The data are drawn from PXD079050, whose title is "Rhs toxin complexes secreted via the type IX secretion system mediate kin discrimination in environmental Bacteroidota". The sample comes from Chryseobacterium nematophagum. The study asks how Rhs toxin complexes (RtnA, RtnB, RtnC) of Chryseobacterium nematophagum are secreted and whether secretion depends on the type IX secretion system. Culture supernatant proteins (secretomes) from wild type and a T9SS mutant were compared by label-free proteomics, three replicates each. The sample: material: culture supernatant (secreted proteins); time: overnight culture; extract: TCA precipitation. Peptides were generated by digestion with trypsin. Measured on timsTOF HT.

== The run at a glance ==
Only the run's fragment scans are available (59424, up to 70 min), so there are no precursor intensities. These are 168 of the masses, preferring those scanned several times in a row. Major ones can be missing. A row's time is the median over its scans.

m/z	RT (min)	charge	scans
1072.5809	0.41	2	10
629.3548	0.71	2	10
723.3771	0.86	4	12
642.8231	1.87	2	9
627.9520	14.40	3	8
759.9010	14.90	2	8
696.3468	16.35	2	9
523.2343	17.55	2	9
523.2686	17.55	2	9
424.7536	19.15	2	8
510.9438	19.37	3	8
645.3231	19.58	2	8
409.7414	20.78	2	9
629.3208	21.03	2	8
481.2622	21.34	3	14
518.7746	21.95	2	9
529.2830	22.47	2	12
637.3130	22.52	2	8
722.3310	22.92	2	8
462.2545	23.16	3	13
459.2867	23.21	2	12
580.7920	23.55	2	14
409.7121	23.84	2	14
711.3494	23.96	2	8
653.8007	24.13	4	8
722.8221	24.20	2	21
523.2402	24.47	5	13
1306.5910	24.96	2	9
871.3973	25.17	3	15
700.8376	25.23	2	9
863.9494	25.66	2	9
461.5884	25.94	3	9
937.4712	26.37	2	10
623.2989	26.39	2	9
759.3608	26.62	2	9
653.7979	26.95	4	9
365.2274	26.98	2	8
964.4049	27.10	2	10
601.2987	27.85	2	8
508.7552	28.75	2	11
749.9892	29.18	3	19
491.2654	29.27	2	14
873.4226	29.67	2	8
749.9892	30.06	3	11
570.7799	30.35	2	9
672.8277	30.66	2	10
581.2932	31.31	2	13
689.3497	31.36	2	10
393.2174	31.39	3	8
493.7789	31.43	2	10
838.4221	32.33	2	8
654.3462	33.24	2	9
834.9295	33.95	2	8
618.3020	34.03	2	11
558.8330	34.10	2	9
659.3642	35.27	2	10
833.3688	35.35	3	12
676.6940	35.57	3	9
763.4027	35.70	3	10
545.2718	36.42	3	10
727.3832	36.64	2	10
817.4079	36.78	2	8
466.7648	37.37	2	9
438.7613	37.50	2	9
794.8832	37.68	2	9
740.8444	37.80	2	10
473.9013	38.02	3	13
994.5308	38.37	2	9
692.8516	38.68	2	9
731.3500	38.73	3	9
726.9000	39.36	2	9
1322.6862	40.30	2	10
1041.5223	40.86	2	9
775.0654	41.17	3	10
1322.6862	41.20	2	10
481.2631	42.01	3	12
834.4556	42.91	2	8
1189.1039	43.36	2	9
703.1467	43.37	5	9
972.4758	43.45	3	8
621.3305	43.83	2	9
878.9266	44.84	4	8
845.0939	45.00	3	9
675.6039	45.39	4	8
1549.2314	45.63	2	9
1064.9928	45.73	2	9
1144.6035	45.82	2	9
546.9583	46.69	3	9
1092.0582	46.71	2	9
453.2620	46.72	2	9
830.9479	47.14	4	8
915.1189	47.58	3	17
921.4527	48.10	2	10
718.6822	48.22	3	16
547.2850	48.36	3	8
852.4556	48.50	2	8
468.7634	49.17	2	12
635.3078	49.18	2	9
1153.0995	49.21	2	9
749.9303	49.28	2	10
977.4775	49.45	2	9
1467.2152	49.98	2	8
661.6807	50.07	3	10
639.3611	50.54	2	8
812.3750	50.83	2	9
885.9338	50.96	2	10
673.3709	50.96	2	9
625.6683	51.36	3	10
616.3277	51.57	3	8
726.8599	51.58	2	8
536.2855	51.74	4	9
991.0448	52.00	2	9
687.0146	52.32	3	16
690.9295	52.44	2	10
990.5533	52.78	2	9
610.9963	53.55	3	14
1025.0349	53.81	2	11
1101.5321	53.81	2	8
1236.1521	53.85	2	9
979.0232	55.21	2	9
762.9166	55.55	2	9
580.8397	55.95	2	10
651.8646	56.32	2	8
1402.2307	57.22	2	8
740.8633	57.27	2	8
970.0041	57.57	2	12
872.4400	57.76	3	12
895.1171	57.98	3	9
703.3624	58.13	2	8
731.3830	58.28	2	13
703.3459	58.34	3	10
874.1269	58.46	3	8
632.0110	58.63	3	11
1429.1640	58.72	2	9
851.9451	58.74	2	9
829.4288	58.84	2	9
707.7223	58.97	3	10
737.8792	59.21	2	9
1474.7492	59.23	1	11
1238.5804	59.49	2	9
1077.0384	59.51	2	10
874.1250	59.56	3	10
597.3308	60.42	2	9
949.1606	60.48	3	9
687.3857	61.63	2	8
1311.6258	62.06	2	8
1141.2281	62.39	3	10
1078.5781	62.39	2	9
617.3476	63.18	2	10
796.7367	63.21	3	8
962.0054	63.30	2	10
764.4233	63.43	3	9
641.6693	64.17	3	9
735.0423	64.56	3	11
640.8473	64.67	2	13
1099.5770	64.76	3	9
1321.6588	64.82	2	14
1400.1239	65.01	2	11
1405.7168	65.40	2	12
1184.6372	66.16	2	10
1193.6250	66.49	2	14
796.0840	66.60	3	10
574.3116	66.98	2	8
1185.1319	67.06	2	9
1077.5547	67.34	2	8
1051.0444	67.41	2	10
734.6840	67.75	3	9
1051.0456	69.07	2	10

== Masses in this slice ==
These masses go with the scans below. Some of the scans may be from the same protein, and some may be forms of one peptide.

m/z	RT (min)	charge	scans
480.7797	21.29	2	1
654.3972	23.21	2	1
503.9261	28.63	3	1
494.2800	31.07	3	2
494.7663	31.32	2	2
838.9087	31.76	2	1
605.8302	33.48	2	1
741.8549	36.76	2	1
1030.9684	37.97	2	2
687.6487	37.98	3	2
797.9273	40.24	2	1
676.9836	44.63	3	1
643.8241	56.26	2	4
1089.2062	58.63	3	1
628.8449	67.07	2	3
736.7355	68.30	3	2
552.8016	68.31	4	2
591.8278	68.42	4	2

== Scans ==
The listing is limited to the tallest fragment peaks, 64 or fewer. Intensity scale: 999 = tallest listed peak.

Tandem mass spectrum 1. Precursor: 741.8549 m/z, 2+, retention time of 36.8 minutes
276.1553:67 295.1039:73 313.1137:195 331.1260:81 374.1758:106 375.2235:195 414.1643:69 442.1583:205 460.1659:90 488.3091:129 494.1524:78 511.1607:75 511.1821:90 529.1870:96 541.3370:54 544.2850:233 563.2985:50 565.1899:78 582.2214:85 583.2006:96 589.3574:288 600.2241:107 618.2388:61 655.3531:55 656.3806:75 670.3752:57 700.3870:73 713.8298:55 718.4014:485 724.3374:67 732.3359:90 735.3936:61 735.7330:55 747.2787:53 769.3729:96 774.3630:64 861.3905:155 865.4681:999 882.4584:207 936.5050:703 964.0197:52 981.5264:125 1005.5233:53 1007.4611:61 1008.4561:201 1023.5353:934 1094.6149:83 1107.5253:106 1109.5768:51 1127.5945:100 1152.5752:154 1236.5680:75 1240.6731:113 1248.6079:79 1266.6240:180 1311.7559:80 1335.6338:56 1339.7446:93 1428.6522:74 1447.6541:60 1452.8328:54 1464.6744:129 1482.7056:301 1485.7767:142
Best candidate: ESNESAFETIVEK 99%
Source protein: Hemin-degrading factor (D1632_13115, A0A3M7L732)
Identified fragments:
ion	m/z
y7	865.4681
y9	1023.5353
y8	936.5050
y6	718.4014
p	1482.7056
y5	589.3574
b4-H2O	442.1583
b3-H2O	313.1137
y3	375.2235
y11	1266.6240
y10	1152.5752
y4	488.3091
b6-H2O	600.2241
b5-H2O	529.1870
b4	460.1659
b3	331.1260
y11-H2O	1248.6079
y6-H2O	700.3870
y2	276.1553
b6	618.2388
y12-H2O	1335.6338
y9-H2O	1005.5233

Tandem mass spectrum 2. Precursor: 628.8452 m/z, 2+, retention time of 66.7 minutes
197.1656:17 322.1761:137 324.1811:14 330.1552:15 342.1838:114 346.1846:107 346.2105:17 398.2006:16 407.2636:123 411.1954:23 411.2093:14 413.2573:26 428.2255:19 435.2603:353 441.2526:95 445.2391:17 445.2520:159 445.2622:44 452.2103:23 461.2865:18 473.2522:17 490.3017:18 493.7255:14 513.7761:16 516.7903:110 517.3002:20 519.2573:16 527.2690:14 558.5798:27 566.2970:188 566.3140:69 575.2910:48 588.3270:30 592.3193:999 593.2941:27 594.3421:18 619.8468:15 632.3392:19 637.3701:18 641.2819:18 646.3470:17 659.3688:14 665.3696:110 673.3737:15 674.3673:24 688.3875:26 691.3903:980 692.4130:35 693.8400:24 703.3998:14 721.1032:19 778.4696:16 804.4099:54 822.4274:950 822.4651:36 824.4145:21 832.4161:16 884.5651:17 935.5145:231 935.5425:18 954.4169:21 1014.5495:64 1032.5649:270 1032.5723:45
Best candidate: [-17.0265]-QIPIMVFVGNR 99%
Source protein: Hemin-degrading factor (D1632_13115, A0A3M7L732)
Identified fragments:
ion	m/z
y5	592.3193
y6	691.3903
y7	822.4274
b4	435.2603
y9	1032.5649
y8	935.5145
b5	566.2970
y4	445.2520
b3	322.1761
a4	407.2636
int. PIM	342.1838
b6	665.3696
y9^2+	516.7903
y3	346.1846
int. PIMV	441.2526
y5-NH3	575.2910
y6-NH3	674.3673
y4-NH3	428.2255
a6	637.3701
int. VFV	346.2105
p-H2O^2+	619.8468

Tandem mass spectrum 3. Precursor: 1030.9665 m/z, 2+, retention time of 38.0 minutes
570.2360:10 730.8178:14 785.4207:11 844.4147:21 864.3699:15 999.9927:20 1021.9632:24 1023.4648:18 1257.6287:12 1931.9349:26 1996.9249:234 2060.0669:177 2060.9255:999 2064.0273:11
Best candidate: AWTELKDTHDFFM[+15.9949]M[+15.9949]TR 90%
Source protein: Hemin-degrading factor (D1632_13115, A0A3M7L732)
Identified fragments:
ion	m/z
p	2060.9255
p-H2O^2+	1021.9632
b7	844.4147
y6	864.3699
y11^2+	730.8178
y4	570.2360

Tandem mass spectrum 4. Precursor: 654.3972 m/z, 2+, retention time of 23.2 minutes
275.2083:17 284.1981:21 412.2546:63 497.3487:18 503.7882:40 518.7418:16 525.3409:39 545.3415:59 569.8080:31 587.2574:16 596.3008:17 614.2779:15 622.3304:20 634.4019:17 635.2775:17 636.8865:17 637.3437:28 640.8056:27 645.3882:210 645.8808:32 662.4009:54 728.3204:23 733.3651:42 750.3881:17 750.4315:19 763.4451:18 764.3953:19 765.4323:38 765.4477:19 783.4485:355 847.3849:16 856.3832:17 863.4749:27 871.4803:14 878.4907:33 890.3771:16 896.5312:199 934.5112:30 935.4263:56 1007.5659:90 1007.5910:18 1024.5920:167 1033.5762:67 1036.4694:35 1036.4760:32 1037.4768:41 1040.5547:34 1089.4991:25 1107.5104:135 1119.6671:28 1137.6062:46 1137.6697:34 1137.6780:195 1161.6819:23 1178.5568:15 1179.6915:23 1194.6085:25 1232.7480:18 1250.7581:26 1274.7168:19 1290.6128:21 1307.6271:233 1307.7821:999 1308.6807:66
Best candidate: GIIQIHTGNVKK 99%
Source protein: Hemin-degrading factor (D1632_13115, A0A3M7L732)
Identified fragments:
ion	m/z
p	1307.7821
y7	783.4485
p-H2O^2+	645.3882
y8	896.5312
y10	1137.6780
y9	1024.5920
y9-NH3	1007.5659
b10	1033.5762
b4	412.2546
y5	545.3415
b6	662.4009
y9-H2O^2+	503.7882
b5	525.3409
y7-H2O	765.4323
p-NH3^2+	645.8808
b9	934.5112
y10-H2O	1119.6671
y11	1250.7581
b11	1161.6819
b3	284.1981
b7	763.4451
y11-H2O	1232.7480
a5	497.3487
y2	275.2083
a6	634.4019

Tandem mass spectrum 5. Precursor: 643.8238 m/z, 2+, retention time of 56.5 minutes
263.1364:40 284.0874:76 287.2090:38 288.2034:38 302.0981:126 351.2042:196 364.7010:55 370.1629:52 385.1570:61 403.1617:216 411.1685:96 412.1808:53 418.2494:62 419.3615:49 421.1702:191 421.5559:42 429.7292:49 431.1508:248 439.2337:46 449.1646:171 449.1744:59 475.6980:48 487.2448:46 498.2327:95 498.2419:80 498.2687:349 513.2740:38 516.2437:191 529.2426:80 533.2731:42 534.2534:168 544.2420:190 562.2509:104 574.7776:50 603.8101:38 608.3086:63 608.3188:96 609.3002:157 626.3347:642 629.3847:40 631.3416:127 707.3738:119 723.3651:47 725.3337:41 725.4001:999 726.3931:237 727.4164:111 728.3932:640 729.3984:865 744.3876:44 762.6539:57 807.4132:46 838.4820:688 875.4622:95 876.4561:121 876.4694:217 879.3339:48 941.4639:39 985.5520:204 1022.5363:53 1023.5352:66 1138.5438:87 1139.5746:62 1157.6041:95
Best candidate: EGDFIVQFFGK 99%
Source protein: Hemin-degrading factor (D1632_13115, A0A3M7L732)
Identified fragments:
ion	m/z
y6	725.4001
y7	838.4820
y5	626.3347
y4	498.2687
b4-H2O	431.1508
y8	985.5520
y3	351.2042
a4	421.1702
b5-H2O	544.2420
b4	449.1646
a5	534.2534
y5-NH3	609.3002
b3	302.0981
b5	562.2509
y10	1157.6041
b3-H2O	284.0874
y10-H2O	1139.5746
Looks chimeric with: FDFFPVDELR, charge 2, m/z 642.82; its peaks: y2 288.2034, y5 631.3416, y6 728.3932, y7 875.4622, y8 1022.5363

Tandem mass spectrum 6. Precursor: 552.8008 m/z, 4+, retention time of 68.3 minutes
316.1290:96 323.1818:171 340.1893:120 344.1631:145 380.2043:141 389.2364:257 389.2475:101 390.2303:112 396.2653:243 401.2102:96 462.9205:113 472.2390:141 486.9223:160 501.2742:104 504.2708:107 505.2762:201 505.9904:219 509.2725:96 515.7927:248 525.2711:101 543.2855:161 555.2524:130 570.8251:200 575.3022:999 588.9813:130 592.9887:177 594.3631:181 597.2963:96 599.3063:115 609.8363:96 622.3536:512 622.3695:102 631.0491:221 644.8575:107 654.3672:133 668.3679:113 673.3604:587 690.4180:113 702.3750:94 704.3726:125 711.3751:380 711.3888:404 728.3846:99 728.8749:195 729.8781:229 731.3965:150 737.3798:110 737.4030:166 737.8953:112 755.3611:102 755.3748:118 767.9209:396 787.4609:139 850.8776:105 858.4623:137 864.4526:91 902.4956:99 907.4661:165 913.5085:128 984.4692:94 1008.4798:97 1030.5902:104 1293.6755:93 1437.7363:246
Best candidate: KPGIPELQEWKDLVADLEK 99%
Source protein: Hemin-degrading factor (D1632_13115, A0A3M7L732)
Identified fragments:
ion	m/z
y5	575.3022
y11^2+	673.3604
b6	622.3536
b13^2+	767.9209
b12^2+	711.3751
y3	389.2364
y9^2+	515.7927
b4	396.2653
y12-NH3^2+	728.8749
a6	594.3631
y7	787.4609
y14^2+	858.4623
int. IPE	340.1893
y12^2+	737.3798
y4	504.2708
b11-H2O^2+	644.8575
y9	1030.5902
y12-H2O^2+	728.3846
y8	902.4956
int. EW	316.1290
b12-H2O^2+	702.3750

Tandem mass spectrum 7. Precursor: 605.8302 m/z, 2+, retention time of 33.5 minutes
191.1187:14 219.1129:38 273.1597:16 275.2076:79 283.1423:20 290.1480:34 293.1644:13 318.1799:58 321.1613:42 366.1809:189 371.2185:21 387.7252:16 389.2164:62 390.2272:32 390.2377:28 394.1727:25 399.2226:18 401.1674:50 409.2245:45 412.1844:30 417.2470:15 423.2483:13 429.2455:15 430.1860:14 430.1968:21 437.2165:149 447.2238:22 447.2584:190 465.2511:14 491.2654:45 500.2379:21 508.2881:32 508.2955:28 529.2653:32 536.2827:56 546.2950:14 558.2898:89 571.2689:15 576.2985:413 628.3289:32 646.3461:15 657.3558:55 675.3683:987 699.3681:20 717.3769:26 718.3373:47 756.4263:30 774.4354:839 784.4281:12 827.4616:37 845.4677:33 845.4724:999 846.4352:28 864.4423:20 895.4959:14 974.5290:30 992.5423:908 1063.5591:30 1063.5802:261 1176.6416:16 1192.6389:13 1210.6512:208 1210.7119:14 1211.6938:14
Best candidate: FAFAVVEGDKK 99%
Source protein: Hemin-degrading factor (D1632_13115, A0A3M7L732)
Identified fragments:
ion	m/z
y8	845.4724
y6	675.3683
y9	992.5423
y7	774.4354
y5	576.2985
y10	1063.5802
p	1210.6512
y4	447.2584
b3	366.1809
b4	437.2165
y5-H2O	558.2898
y2	275.2076
int. AFAV	389.2164
int. FAV	318.1799
b5	536.2827
y6-H2O	657.3558
int. VEGD	401.1674
a4	409.2245
b2	219.1129
y8-H2O	827.4616
int. AFA	290.1480
y9-H2O	974.5290
y7-H2O	756.4263
a5	508.2955
y3	390.2377
int. EGDK	430.1968
int. AVVE	399.2226
y7^2+	387.7252
y4-H2O	429.2455
int. FAVV	417.2470
a2	191.1187

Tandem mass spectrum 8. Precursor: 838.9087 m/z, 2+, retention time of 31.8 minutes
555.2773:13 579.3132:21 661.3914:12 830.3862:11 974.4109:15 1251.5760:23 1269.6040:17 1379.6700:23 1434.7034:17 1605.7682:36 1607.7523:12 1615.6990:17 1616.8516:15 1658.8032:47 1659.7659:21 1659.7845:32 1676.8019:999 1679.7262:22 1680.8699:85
Best candidate: APEKEDAEIDVEGFK 90%
Source protein: Hemin-degrading factor (D1632_13115, A0A3M7L732)
Identified fragments:
ion	m/z
p	1676.8019
y14	1605.7682
y12	1379.6700
y11	1251.5760
y5	579.3132
b5	555.2773
p-NH3^2+	830.3862

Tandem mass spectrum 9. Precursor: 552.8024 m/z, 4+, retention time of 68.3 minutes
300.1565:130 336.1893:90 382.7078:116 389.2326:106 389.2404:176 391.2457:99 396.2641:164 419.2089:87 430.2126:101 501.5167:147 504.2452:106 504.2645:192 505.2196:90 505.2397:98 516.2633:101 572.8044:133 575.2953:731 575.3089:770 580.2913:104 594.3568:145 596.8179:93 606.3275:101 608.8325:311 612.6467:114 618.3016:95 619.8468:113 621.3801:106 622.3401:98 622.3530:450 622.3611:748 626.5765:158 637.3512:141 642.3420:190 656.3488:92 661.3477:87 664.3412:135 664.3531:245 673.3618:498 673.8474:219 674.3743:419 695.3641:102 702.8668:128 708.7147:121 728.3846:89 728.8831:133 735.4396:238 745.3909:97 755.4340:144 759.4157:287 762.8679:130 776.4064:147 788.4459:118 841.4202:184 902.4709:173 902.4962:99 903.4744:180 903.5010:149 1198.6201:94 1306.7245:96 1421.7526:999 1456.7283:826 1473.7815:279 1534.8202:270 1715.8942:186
The same precursor as scan 6 and at about the same time. Shared peaks include scan 6's b4, b6, y3, y4, y5 and y11^2+.
Best candidate: KPGIPELQEWKDLVADLEK 99%
Source protein: Hemin-degrading factor (D1632_13115, A0A3M7L732)
Identified fragments:
ion	m/z
b12	1421.7526
y12-NH3	1456.7283
y5	575.3089
y11^2+	673.3618
b6	622.3530
y6	674.3743
y10^2+	608.8325
b13-NH3^2+	759.4157
y12	1473.7815
b13	1534.8202
y11-H2O^2+	664.3531
b7	735.4396
y4	504.2645
y14	1715.8942
y8 isotope	903.4744
y3	389.2404
y8	902.4709
b4	396.2641
y12-NH3^2+	728.8831
int. ADL	300.1565
b12-NH3^2+	702.8668
int. WKD	430.2126
b11	1306.7245
y6-H2O	656.3488
y12-H2O^2+	728.3846

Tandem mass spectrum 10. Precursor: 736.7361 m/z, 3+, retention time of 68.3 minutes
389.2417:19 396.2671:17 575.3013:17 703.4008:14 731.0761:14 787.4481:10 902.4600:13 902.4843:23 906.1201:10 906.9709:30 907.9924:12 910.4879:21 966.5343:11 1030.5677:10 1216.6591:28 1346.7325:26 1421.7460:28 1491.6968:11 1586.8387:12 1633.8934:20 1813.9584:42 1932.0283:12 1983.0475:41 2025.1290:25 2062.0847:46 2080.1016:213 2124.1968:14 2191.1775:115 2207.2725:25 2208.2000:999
The same neutral mass as scan 9, in a different charge state and at about the same time. Shared peaks include that scan's b4, b12, y3, y5 and y8.
Best candidate: KPGIPELQEWKDLVADLEK 99%
Source protein: Hemin-degrading factor (D1632_13115, A0A3M7L732)
Identified fragments:
ion	m/z
p	2208.2000
y18	2080.1016
b18	2062.0847
y17	1983.0475
y15^2+	906.9709
y10	1216.6591
b12	1421.7460
y8	902.4843
b16^2+	910.4879
b14	1633.8934
y3	389.2417
y5	575.3013
b4	396.2671
y13	1586.8387
y7	787.4481
y9	1030.5677

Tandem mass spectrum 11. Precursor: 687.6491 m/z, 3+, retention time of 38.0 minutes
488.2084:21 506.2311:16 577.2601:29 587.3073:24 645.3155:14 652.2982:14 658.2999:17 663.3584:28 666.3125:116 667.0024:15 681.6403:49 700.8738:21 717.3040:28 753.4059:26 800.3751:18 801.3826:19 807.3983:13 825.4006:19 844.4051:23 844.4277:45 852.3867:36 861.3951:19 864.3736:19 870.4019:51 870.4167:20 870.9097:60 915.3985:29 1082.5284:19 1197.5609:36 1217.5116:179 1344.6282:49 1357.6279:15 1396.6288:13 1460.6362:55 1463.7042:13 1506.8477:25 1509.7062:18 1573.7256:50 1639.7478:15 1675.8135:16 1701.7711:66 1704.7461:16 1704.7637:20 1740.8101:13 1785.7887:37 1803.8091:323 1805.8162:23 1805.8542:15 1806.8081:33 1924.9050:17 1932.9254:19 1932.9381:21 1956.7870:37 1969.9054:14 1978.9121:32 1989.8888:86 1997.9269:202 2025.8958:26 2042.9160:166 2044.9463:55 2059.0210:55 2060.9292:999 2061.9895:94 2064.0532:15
Best candidate: AWTELKDTHDFFM[+15.9949]M[+15.9949]TR 99%
Source protein: Hemin-degrading factor (D1632_13115, A0A3M7L732)
Identified fragments:
ion	m/z
p	2060.9292
y14	1803.8091
y9	1217.5116
p-CH4SO^3+	666.3125
y15	1989.8888
y11	1460.6362
y12	1573.7256
p-H2O^3+	681.6403
b11	1344.6282
b7	844.4277
b14	1785.7887
b10	1197.5609
y5	717.3040
b4	488.2084
y6	864.3736
b9	1082.5284
y6-CH4SO isotope	801.3826
y6-CH4SO	800.3751
y11-CH4SO	1396.6288

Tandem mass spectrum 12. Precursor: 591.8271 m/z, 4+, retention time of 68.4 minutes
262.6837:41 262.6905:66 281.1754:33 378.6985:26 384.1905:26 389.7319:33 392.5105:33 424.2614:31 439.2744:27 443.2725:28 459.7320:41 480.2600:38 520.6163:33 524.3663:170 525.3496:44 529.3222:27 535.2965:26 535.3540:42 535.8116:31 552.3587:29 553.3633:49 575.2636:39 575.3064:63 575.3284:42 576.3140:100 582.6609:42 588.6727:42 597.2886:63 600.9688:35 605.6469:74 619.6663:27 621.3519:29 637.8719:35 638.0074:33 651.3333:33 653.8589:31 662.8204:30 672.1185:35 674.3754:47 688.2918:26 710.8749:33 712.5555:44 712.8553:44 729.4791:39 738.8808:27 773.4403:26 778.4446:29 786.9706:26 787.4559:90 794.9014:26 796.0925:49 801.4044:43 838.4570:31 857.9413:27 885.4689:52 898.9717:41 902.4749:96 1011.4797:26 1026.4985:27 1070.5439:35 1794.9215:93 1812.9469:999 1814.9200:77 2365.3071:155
Relative to scan 10, this peptide measures about 156.09 Da heavier. Recurring here: that scan's y5, y7 and y8. Shifted by that mass: that scan's b4 to 552.3587 (b5 here).
Best candidate: RKPGIPELQEWKDLVADLEK 90%
Source protein: Hemin-degrading factor (D1632_13115, A0A3M7L732)
Identified fragments:
ion	m/z
y15	1812.9469
a5	524.3663
y8	902.4749
y15-H2O	1794.9215
y7	787.4559
y5	575.3064
int. PELQE	597.2886
y8-NH3	885.4689
y6	674.3754
b7^2+	389.7319
b5	552.3587
b7	778.4446
b4	439.2744

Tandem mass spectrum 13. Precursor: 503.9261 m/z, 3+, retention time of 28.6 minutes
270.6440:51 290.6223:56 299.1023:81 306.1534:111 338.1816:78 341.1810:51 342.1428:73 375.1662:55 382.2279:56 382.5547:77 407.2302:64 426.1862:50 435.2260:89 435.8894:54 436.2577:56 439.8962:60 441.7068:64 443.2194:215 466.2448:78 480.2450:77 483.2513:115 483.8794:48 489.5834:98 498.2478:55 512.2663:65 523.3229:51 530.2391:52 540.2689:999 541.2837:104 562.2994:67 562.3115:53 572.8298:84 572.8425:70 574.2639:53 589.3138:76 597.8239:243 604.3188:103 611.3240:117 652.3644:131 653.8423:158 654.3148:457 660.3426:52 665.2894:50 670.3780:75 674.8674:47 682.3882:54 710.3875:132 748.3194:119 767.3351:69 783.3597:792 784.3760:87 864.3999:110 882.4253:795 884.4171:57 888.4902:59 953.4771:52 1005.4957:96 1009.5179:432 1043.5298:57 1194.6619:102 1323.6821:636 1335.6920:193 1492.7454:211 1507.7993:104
Best candidate: WEALKVENPHMR 99%
Source protein: Hemin-degrading factor (D1632_13115, A0A3M7L732)
Identified fragments:
ion	m/z
y4	540.2689
y7	882.4253
y6	783.3597
y11	1323.6821
y5	654.3148
y10^2+	597.8239
y3	443.2194
y11-NH3^2+	653.8423
b6-NH3	710.3875
b5-NH3	611.3240
y2	306.1534
y7-H2O	864.3999
y10	1194.6619
y10-NH3^2+	589.3138
p-NH3^3+	498.2478
y9^2+	562.3115
b8-NH3	953.4771
y4^2+	270.6440
y3-NH3	426.1862

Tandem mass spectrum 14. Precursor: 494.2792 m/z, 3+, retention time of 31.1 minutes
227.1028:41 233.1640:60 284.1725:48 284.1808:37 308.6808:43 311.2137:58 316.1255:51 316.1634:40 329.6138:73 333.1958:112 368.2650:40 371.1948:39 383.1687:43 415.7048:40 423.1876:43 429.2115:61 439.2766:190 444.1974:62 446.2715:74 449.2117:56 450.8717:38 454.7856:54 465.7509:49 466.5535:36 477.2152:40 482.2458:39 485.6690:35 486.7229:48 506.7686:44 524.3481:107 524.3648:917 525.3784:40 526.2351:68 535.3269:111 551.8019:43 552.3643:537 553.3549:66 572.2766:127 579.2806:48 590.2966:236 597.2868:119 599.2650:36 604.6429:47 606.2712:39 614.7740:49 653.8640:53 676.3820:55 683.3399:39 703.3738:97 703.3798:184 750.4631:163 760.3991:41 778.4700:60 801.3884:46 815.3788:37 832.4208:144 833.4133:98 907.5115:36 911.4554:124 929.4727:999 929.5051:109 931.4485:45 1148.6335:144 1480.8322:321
Against scan 12, this peptide measures about 883.46 Da lighter. The peaks in common include scan 12's b4 and b5. Shifted by that mass: scan 12's y15 to 929.4727 (y7 here).
Best candidate: RKPGIPELQEWK 99%
Source protein: Hemin-degrading factor (D1632_13115, A0A3M7L732)
Identified fragments:
ion	m/z
y7	929.4727
a5	524.3648
b5	552.3643
p	1480.8322
y4	590.2966
b4	439.2766
y5	703.3798
a7	750.4631
y6	832.4208
b10	1148.6335
y4-H2O	572.2766
y7-H2O	911.4554
int. PELQE	597.2868
y2	333.1958
b5-NH3	535.3269
b8^2+	446.2715
b7	778.4700
y11-H2O^2+	653.8640
int. PE	227.1028
y2-NH3	316.1634
int. ELQ	371.1948
y6-NH3	815.3788

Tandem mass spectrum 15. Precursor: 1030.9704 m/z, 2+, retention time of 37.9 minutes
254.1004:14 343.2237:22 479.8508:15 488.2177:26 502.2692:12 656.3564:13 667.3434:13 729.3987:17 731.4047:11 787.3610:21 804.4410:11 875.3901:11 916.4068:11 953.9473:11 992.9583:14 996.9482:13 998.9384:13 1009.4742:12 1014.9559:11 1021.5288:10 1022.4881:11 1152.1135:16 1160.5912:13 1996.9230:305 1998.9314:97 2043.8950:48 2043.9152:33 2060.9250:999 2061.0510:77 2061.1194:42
Best candidate: AWTELKDTHDFFM[+15.9949]M[+15.9949]TR 60%
Source protein: Hemin-degrading factor (D1632_13115, A0A3M7L732), if the peptide is right
Identified fragments:
ion	m/z
p	2060.9250
b4	488.2177
y12^2+	787.3610
b6	729.3987

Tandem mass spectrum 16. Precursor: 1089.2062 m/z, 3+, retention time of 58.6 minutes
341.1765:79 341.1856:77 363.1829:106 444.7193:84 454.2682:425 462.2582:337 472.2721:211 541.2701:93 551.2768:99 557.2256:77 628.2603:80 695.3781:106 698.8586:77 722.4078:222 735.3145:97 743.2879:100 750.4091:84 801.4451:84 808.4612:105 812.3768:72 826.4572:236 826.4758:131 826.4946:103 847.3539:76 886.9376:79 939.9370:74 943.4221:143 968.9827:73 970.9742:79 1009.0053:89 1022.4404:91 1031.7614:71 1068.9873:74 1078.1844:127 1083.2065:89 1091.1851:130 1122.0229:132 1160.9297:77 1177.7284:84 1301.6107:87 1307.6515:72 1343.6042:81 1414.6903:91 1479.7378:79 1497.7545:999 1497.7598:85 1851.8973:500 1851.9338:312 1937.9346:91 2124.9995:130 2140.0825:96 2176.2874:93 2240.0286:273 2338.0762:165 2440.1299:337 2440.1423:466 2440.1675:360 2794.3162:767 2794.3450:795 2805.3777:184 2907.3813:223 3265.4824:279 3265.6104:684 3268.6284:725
Best candidate: GTVTLPSGLTVDADSPQEPVSDDVYFIVTDK 90%
Source protein: 4Fe-4S dicluster domain-containing protein (D1631_10120, A0A3M7LEG3)
Identified fragments:
ion	m/z
y13	1497.7545
y26	2794.3162
p	3265.6104
y16	1851.8973
y22	2440.1423
b5-H2O	454.2682
y4	462.2582
y20	2240.0286
y27	2907.3813
y6	722.4078
b5	472.2721
b9	826.4758
y19	2124.9995
b8-H2O	695.3781
y3	363.1829
b9-H2O	808.4612
b15	1414.6903
p-H2O^3+	1083.2065
y11	1301.6107
y13-H2O	1479.7378
b4-H2O	341.1856

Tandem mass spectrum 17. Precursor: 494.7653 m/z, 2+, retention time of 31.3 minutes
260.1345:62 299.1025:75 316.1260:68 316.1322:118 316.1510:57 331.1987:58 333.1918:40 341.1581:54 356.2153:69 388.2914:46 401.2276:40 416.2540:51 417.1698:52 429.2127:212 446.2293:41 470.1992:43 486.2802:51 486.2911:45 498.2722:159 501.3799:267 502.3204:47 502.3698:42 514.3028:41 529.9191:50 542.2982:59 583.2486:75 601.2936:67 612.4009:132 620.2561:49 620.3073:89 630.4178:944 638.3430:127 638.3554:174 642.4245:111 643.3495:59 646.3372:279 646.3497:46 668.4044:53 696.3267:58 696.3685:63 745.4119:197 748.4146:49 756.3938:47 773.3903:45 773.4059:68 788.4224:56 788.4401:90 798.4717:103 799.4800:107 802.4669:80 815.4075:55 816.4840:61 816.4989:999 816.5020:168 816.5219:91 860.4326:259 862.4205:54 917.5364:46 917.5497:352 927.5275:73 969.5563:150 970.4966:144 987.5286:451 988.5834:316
Best candidate: KSFQFFGK 55%
Source protein: Hemin-degrading factor (D1632_13115, A0A3M7L732), if the peptide is right
Identified fragments:
ion	m/z
y7	860.4326
y4	498.2722
b5-H2O	620.3073
y6	773.3903
y3-H2O	333.1918
Looks chimeric with: ATWELLKK, charge 2, m/z 494.79; its peaks: y3 388.2914, b5 601.2936, y5 630.4178, y6 816.4989, y7 917.5497

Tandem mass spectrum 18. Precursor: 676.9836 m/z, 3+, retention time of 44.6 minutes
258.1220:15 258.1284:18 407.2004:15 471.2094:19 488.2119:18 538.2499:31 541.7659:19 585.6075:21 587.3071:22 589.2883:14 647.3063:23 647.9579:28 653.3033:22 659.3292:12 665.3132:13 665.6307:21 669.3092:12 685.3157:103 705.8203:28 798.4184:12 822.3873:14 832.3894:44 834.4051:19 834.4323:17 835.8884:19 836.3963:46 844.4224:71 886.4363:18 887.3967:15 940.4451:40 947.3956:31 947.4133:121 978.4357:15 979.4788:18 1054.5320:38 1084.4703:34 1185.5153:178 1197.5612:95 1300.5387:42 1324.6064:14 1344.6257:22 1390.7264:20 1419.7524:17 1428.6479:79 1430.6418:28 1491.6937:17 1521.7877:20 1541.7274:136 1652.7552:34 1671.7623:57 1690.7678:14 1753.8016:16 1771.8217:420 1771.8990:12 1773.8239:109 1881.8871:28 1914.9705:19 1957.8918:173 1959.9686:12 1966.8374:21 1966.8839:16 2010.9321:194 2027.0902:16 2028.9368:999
Against scan 3, the neutral mass is about 31.99 Da lighter. Recurring here: scan 3's b7. Shifted by that mass: that scan's y4 to 538.2499, y6 to 832.3894.
Best candidate: AWTELKDTHDFFMMTR 99%
Source protein: Hemin-degrading factor (D1632_13115, A0A3M7L732)
Identified fragments:
ion	m/z
p	2028.9368
y14	1771.8217
y9	1185.5153
y15	1957.8918
y12	1541.7274
y7	947.4133
y5	685.3157
b10	1197.5612
y11	1428.6479
b7	844.4224
y6	832.3894
y10	1300.5387
y8	1084.4703
y13-H2O	1652.7552
y4	538.2499
y11-H2O^2+	705.8203
y15^3+	653.3033
b11	1344.6257
y13^2+	835.8884
b9^2+	541.7659
b4	488.2119
b12	1491.6937
b14	1753.8016
b2	258.1220
y3	407.2004

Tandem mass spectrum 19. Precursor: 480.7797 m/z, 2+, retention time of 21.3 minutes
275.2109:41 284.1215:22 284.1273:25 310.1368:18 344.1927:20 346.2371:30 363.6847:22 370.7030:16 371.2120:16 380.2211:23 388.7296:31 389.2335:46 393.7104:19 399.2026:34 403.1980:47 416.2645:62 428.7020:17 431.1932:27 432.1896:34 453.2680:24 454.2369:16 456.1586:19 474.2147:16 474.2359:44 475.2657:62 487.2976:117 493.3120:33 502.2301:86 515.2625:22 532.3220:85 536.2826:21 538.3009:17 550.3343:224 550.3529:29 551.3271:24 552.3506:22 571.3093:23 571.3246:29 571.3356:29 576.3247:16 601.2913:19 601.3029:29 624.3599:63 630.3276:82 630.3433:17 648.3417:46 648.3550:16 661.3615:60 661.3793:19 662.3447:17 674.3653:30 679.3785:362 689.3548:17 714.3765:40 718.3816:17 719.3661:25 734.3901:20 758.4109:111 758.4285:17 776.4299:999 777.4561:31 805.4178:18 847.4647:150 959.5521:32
Best candidate: LAPEGFAKK 99%
Source protein: Hemin-degrading factor (D1632_13115, A0A3M7L732)
Identified fragments:
ion	m/z
y7	776.4299
y6	679.3785
y5	550.3343
y8	847.4647
y7-H2O	758.4109
int. PEGFA	502.2301
int. PEGFAK	630.3276
y6-H2O	661.3615
y2	275.2109
y4	493.3120
int. PEGF	431.1932
int. PEG	284.1215
y6-NH3	662.3447

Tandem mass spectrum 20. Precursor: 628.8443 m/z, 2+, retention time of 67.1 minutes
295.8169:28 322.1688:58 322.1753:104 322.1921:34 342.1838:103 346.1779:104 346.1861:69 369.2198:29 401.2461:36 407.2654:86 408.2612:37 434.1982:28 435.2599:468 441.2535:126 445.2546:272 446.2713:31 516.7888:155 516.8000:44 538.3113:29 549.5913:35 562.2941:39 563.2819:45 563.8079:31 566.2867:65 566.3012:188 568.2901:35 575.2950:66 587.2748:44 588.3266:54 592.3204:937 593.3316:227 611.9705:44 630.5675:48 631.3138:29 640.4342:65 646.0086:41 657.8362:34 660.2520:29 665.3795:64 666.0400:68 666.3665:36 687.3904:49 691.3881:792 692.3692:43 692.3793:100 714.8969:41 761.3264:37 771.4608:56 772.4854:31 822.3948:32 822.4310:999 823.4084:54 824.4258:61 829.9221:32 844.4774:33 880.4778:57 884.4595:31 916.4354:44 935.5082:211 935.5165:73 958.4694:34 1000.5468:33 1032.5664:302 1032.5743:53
Same precursor as scan 2 and at about the same time. The peaks in common include that scan's y3, y4, y5, y6, y7, y8, y9 and y9^2+.
Best candidate: [-17.0265]-QIPIMVFVGNR 99%
Source protein: Hemin-degrading factor (D1632_13115, A0A3M7L732)
Identified fragments:
ion	m/z
y7	822.4310
y5	592.3204
y6	691.3881
b4	435.2599
y9	1032.5664
y4	445.2546
b5	566.3012
y9^2+	516.7888
int. PIMV	441.2535
b3	322.1753
int. PIM	342.1838
a4	407.2654
y8	935.5165
y3	346.1861
y5-NH3	575.2950
b6	665.3795
int. PIMVF	588.3266
int. PIMVFV	687.3904

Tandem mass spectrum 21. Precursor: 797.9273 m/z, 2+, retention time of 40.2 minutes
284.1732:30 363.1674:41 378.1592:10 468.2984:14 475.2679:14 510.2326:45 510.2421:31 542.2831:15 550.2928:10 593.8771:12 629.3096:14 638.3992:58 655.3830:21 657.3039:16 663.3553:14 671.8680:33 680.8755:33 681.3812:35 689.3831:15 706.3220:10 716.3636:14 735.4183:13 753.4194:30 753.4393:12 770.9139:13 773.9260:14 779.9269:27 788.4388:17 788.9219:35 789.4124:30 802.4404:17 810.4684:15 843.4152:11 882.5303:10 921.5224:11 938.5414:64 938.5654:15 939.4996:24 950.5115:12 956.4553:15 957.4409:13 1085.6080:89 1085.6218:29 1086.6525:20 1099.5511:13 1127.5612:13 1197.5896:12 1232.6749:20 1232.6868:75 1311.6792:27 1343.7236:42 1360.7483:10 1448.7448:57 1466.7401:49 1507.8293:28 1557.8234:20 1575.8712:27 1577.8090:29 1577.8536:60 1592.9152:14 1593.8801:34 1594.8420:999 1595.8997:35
Best candidate: SFQFFGKDGLALHK 99%
Source protein: Hemin-degrading factor (D1632_13115, A0A3M7L732)
Identified fragments:
ion	m/z
p	1594.8420
y10	1085.6080
y9	938.5414
y6	638.3992
b13	1448.7448
b4	510.2326
y12-NH3	1343.7236
b3	363.1674
y12^2+ isotope	681.3812
p-H2O^2+	788.9219
y12^2+	680.8755
y12-H2O^2+	671.8680
y7	753.4194
p-NH3^2+	789.4124
y2	284.1732
y13	1507.8293
b12	1311.6792
y11	1232.6749
b5	657.3039
y4	468.2984
a5	629.3096
b13-NH3^2+	716.3636
y7-H2O	735.4183
b8	957.4409
b10	1127.5612
y9-NH3	921.5224
y12	1360.7483

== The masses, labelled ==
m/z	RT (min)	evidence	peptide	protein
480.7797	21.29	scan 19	LAPEGFAKK	Hemin-degrading factor (A0A3M7L732)
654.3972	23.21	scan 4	GIIQIHTGNVKK	Hemin-degrading factor (A0A3M7L732)
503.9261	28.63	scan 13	WEALKVENPHMR	Hemin-degrading factor (A0A3M7L732)
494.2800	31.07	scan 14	RKPGIPELQEWK	Hemin-degrading factor (A0A3M7L732)
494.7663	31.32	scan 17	KSFQFFGK (uncertain)	Hemin-degrading factor (A0A3M7L732), if the peptide is right
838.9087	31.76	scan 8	APEKEDAEIDVEGFK	Hemin-degrading factor (A0A3M7L732)
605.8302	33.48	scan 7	FAFAVVEGDKK	Hemin-degrading factor (A0A3M7L732)
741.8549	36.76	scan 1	ESNESAFETIVEK	Hemin-degrading factor (A0A3M7L732)
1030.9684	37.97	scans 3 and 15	AWTELKDTHDFFM[+15.9949]M[+15.9949]TR	Hemin-degrading factor (A0A3M7L732)
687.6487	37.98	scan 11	AWTELKDTHDFFM[+15.9949]M[+15.9949]TR	Hemin-degrading factor (A0A3M7L732)
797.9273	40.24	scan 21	SFQFFGKDGLALHK	Hemin-degrading factor (A0A3M7L732)
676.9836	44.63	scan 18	AWTELKDTHDFFMMTR	Hemin-degrading factor (A0A3M7L732)
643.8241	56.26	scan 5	EGDFIVQFFGK	Hemin-degrading factor (A0A3M7L732)
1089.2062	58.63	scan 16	GTVTLPSGLTVDADSPQEPVSDDVYFIVTDK	4Fe-4S dicluster domain-containing protein (A0A3M7LEG3)
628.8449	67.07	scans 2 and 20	[-17.0265]-QIPIMVFVGNR	Hemin-degrading factor (A0A3M7L732)
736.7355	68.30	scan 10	KPGIPELQEWKDLVADLEK	Hemin-degrading factor (A0A3M7L732)
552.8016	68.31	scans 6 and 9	KPGIPELQEWKDLVADLEK	Hemin-degrading factor (A0A3M7L732)
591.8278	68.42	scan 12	RKPGIPELQEWKDLVADLEK	Hemin-degrading factor (A0A3M7L732)

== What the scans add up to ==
- Scans 1, 2, 3, 4, 5, 6, 7, 8, 9, 10, 11, 12, 13, 14, 18, 19, 20 and 21: 13 peptides of Hemin-degrading factor (D1632_13115, A0A3M7L732). These scans cover residues 12-23, 113-137, 143-155, 174-188, 190-205, 217-225, 242-264 and 312-342 of its 342 residues. Scans 15 and 17 may belong here too.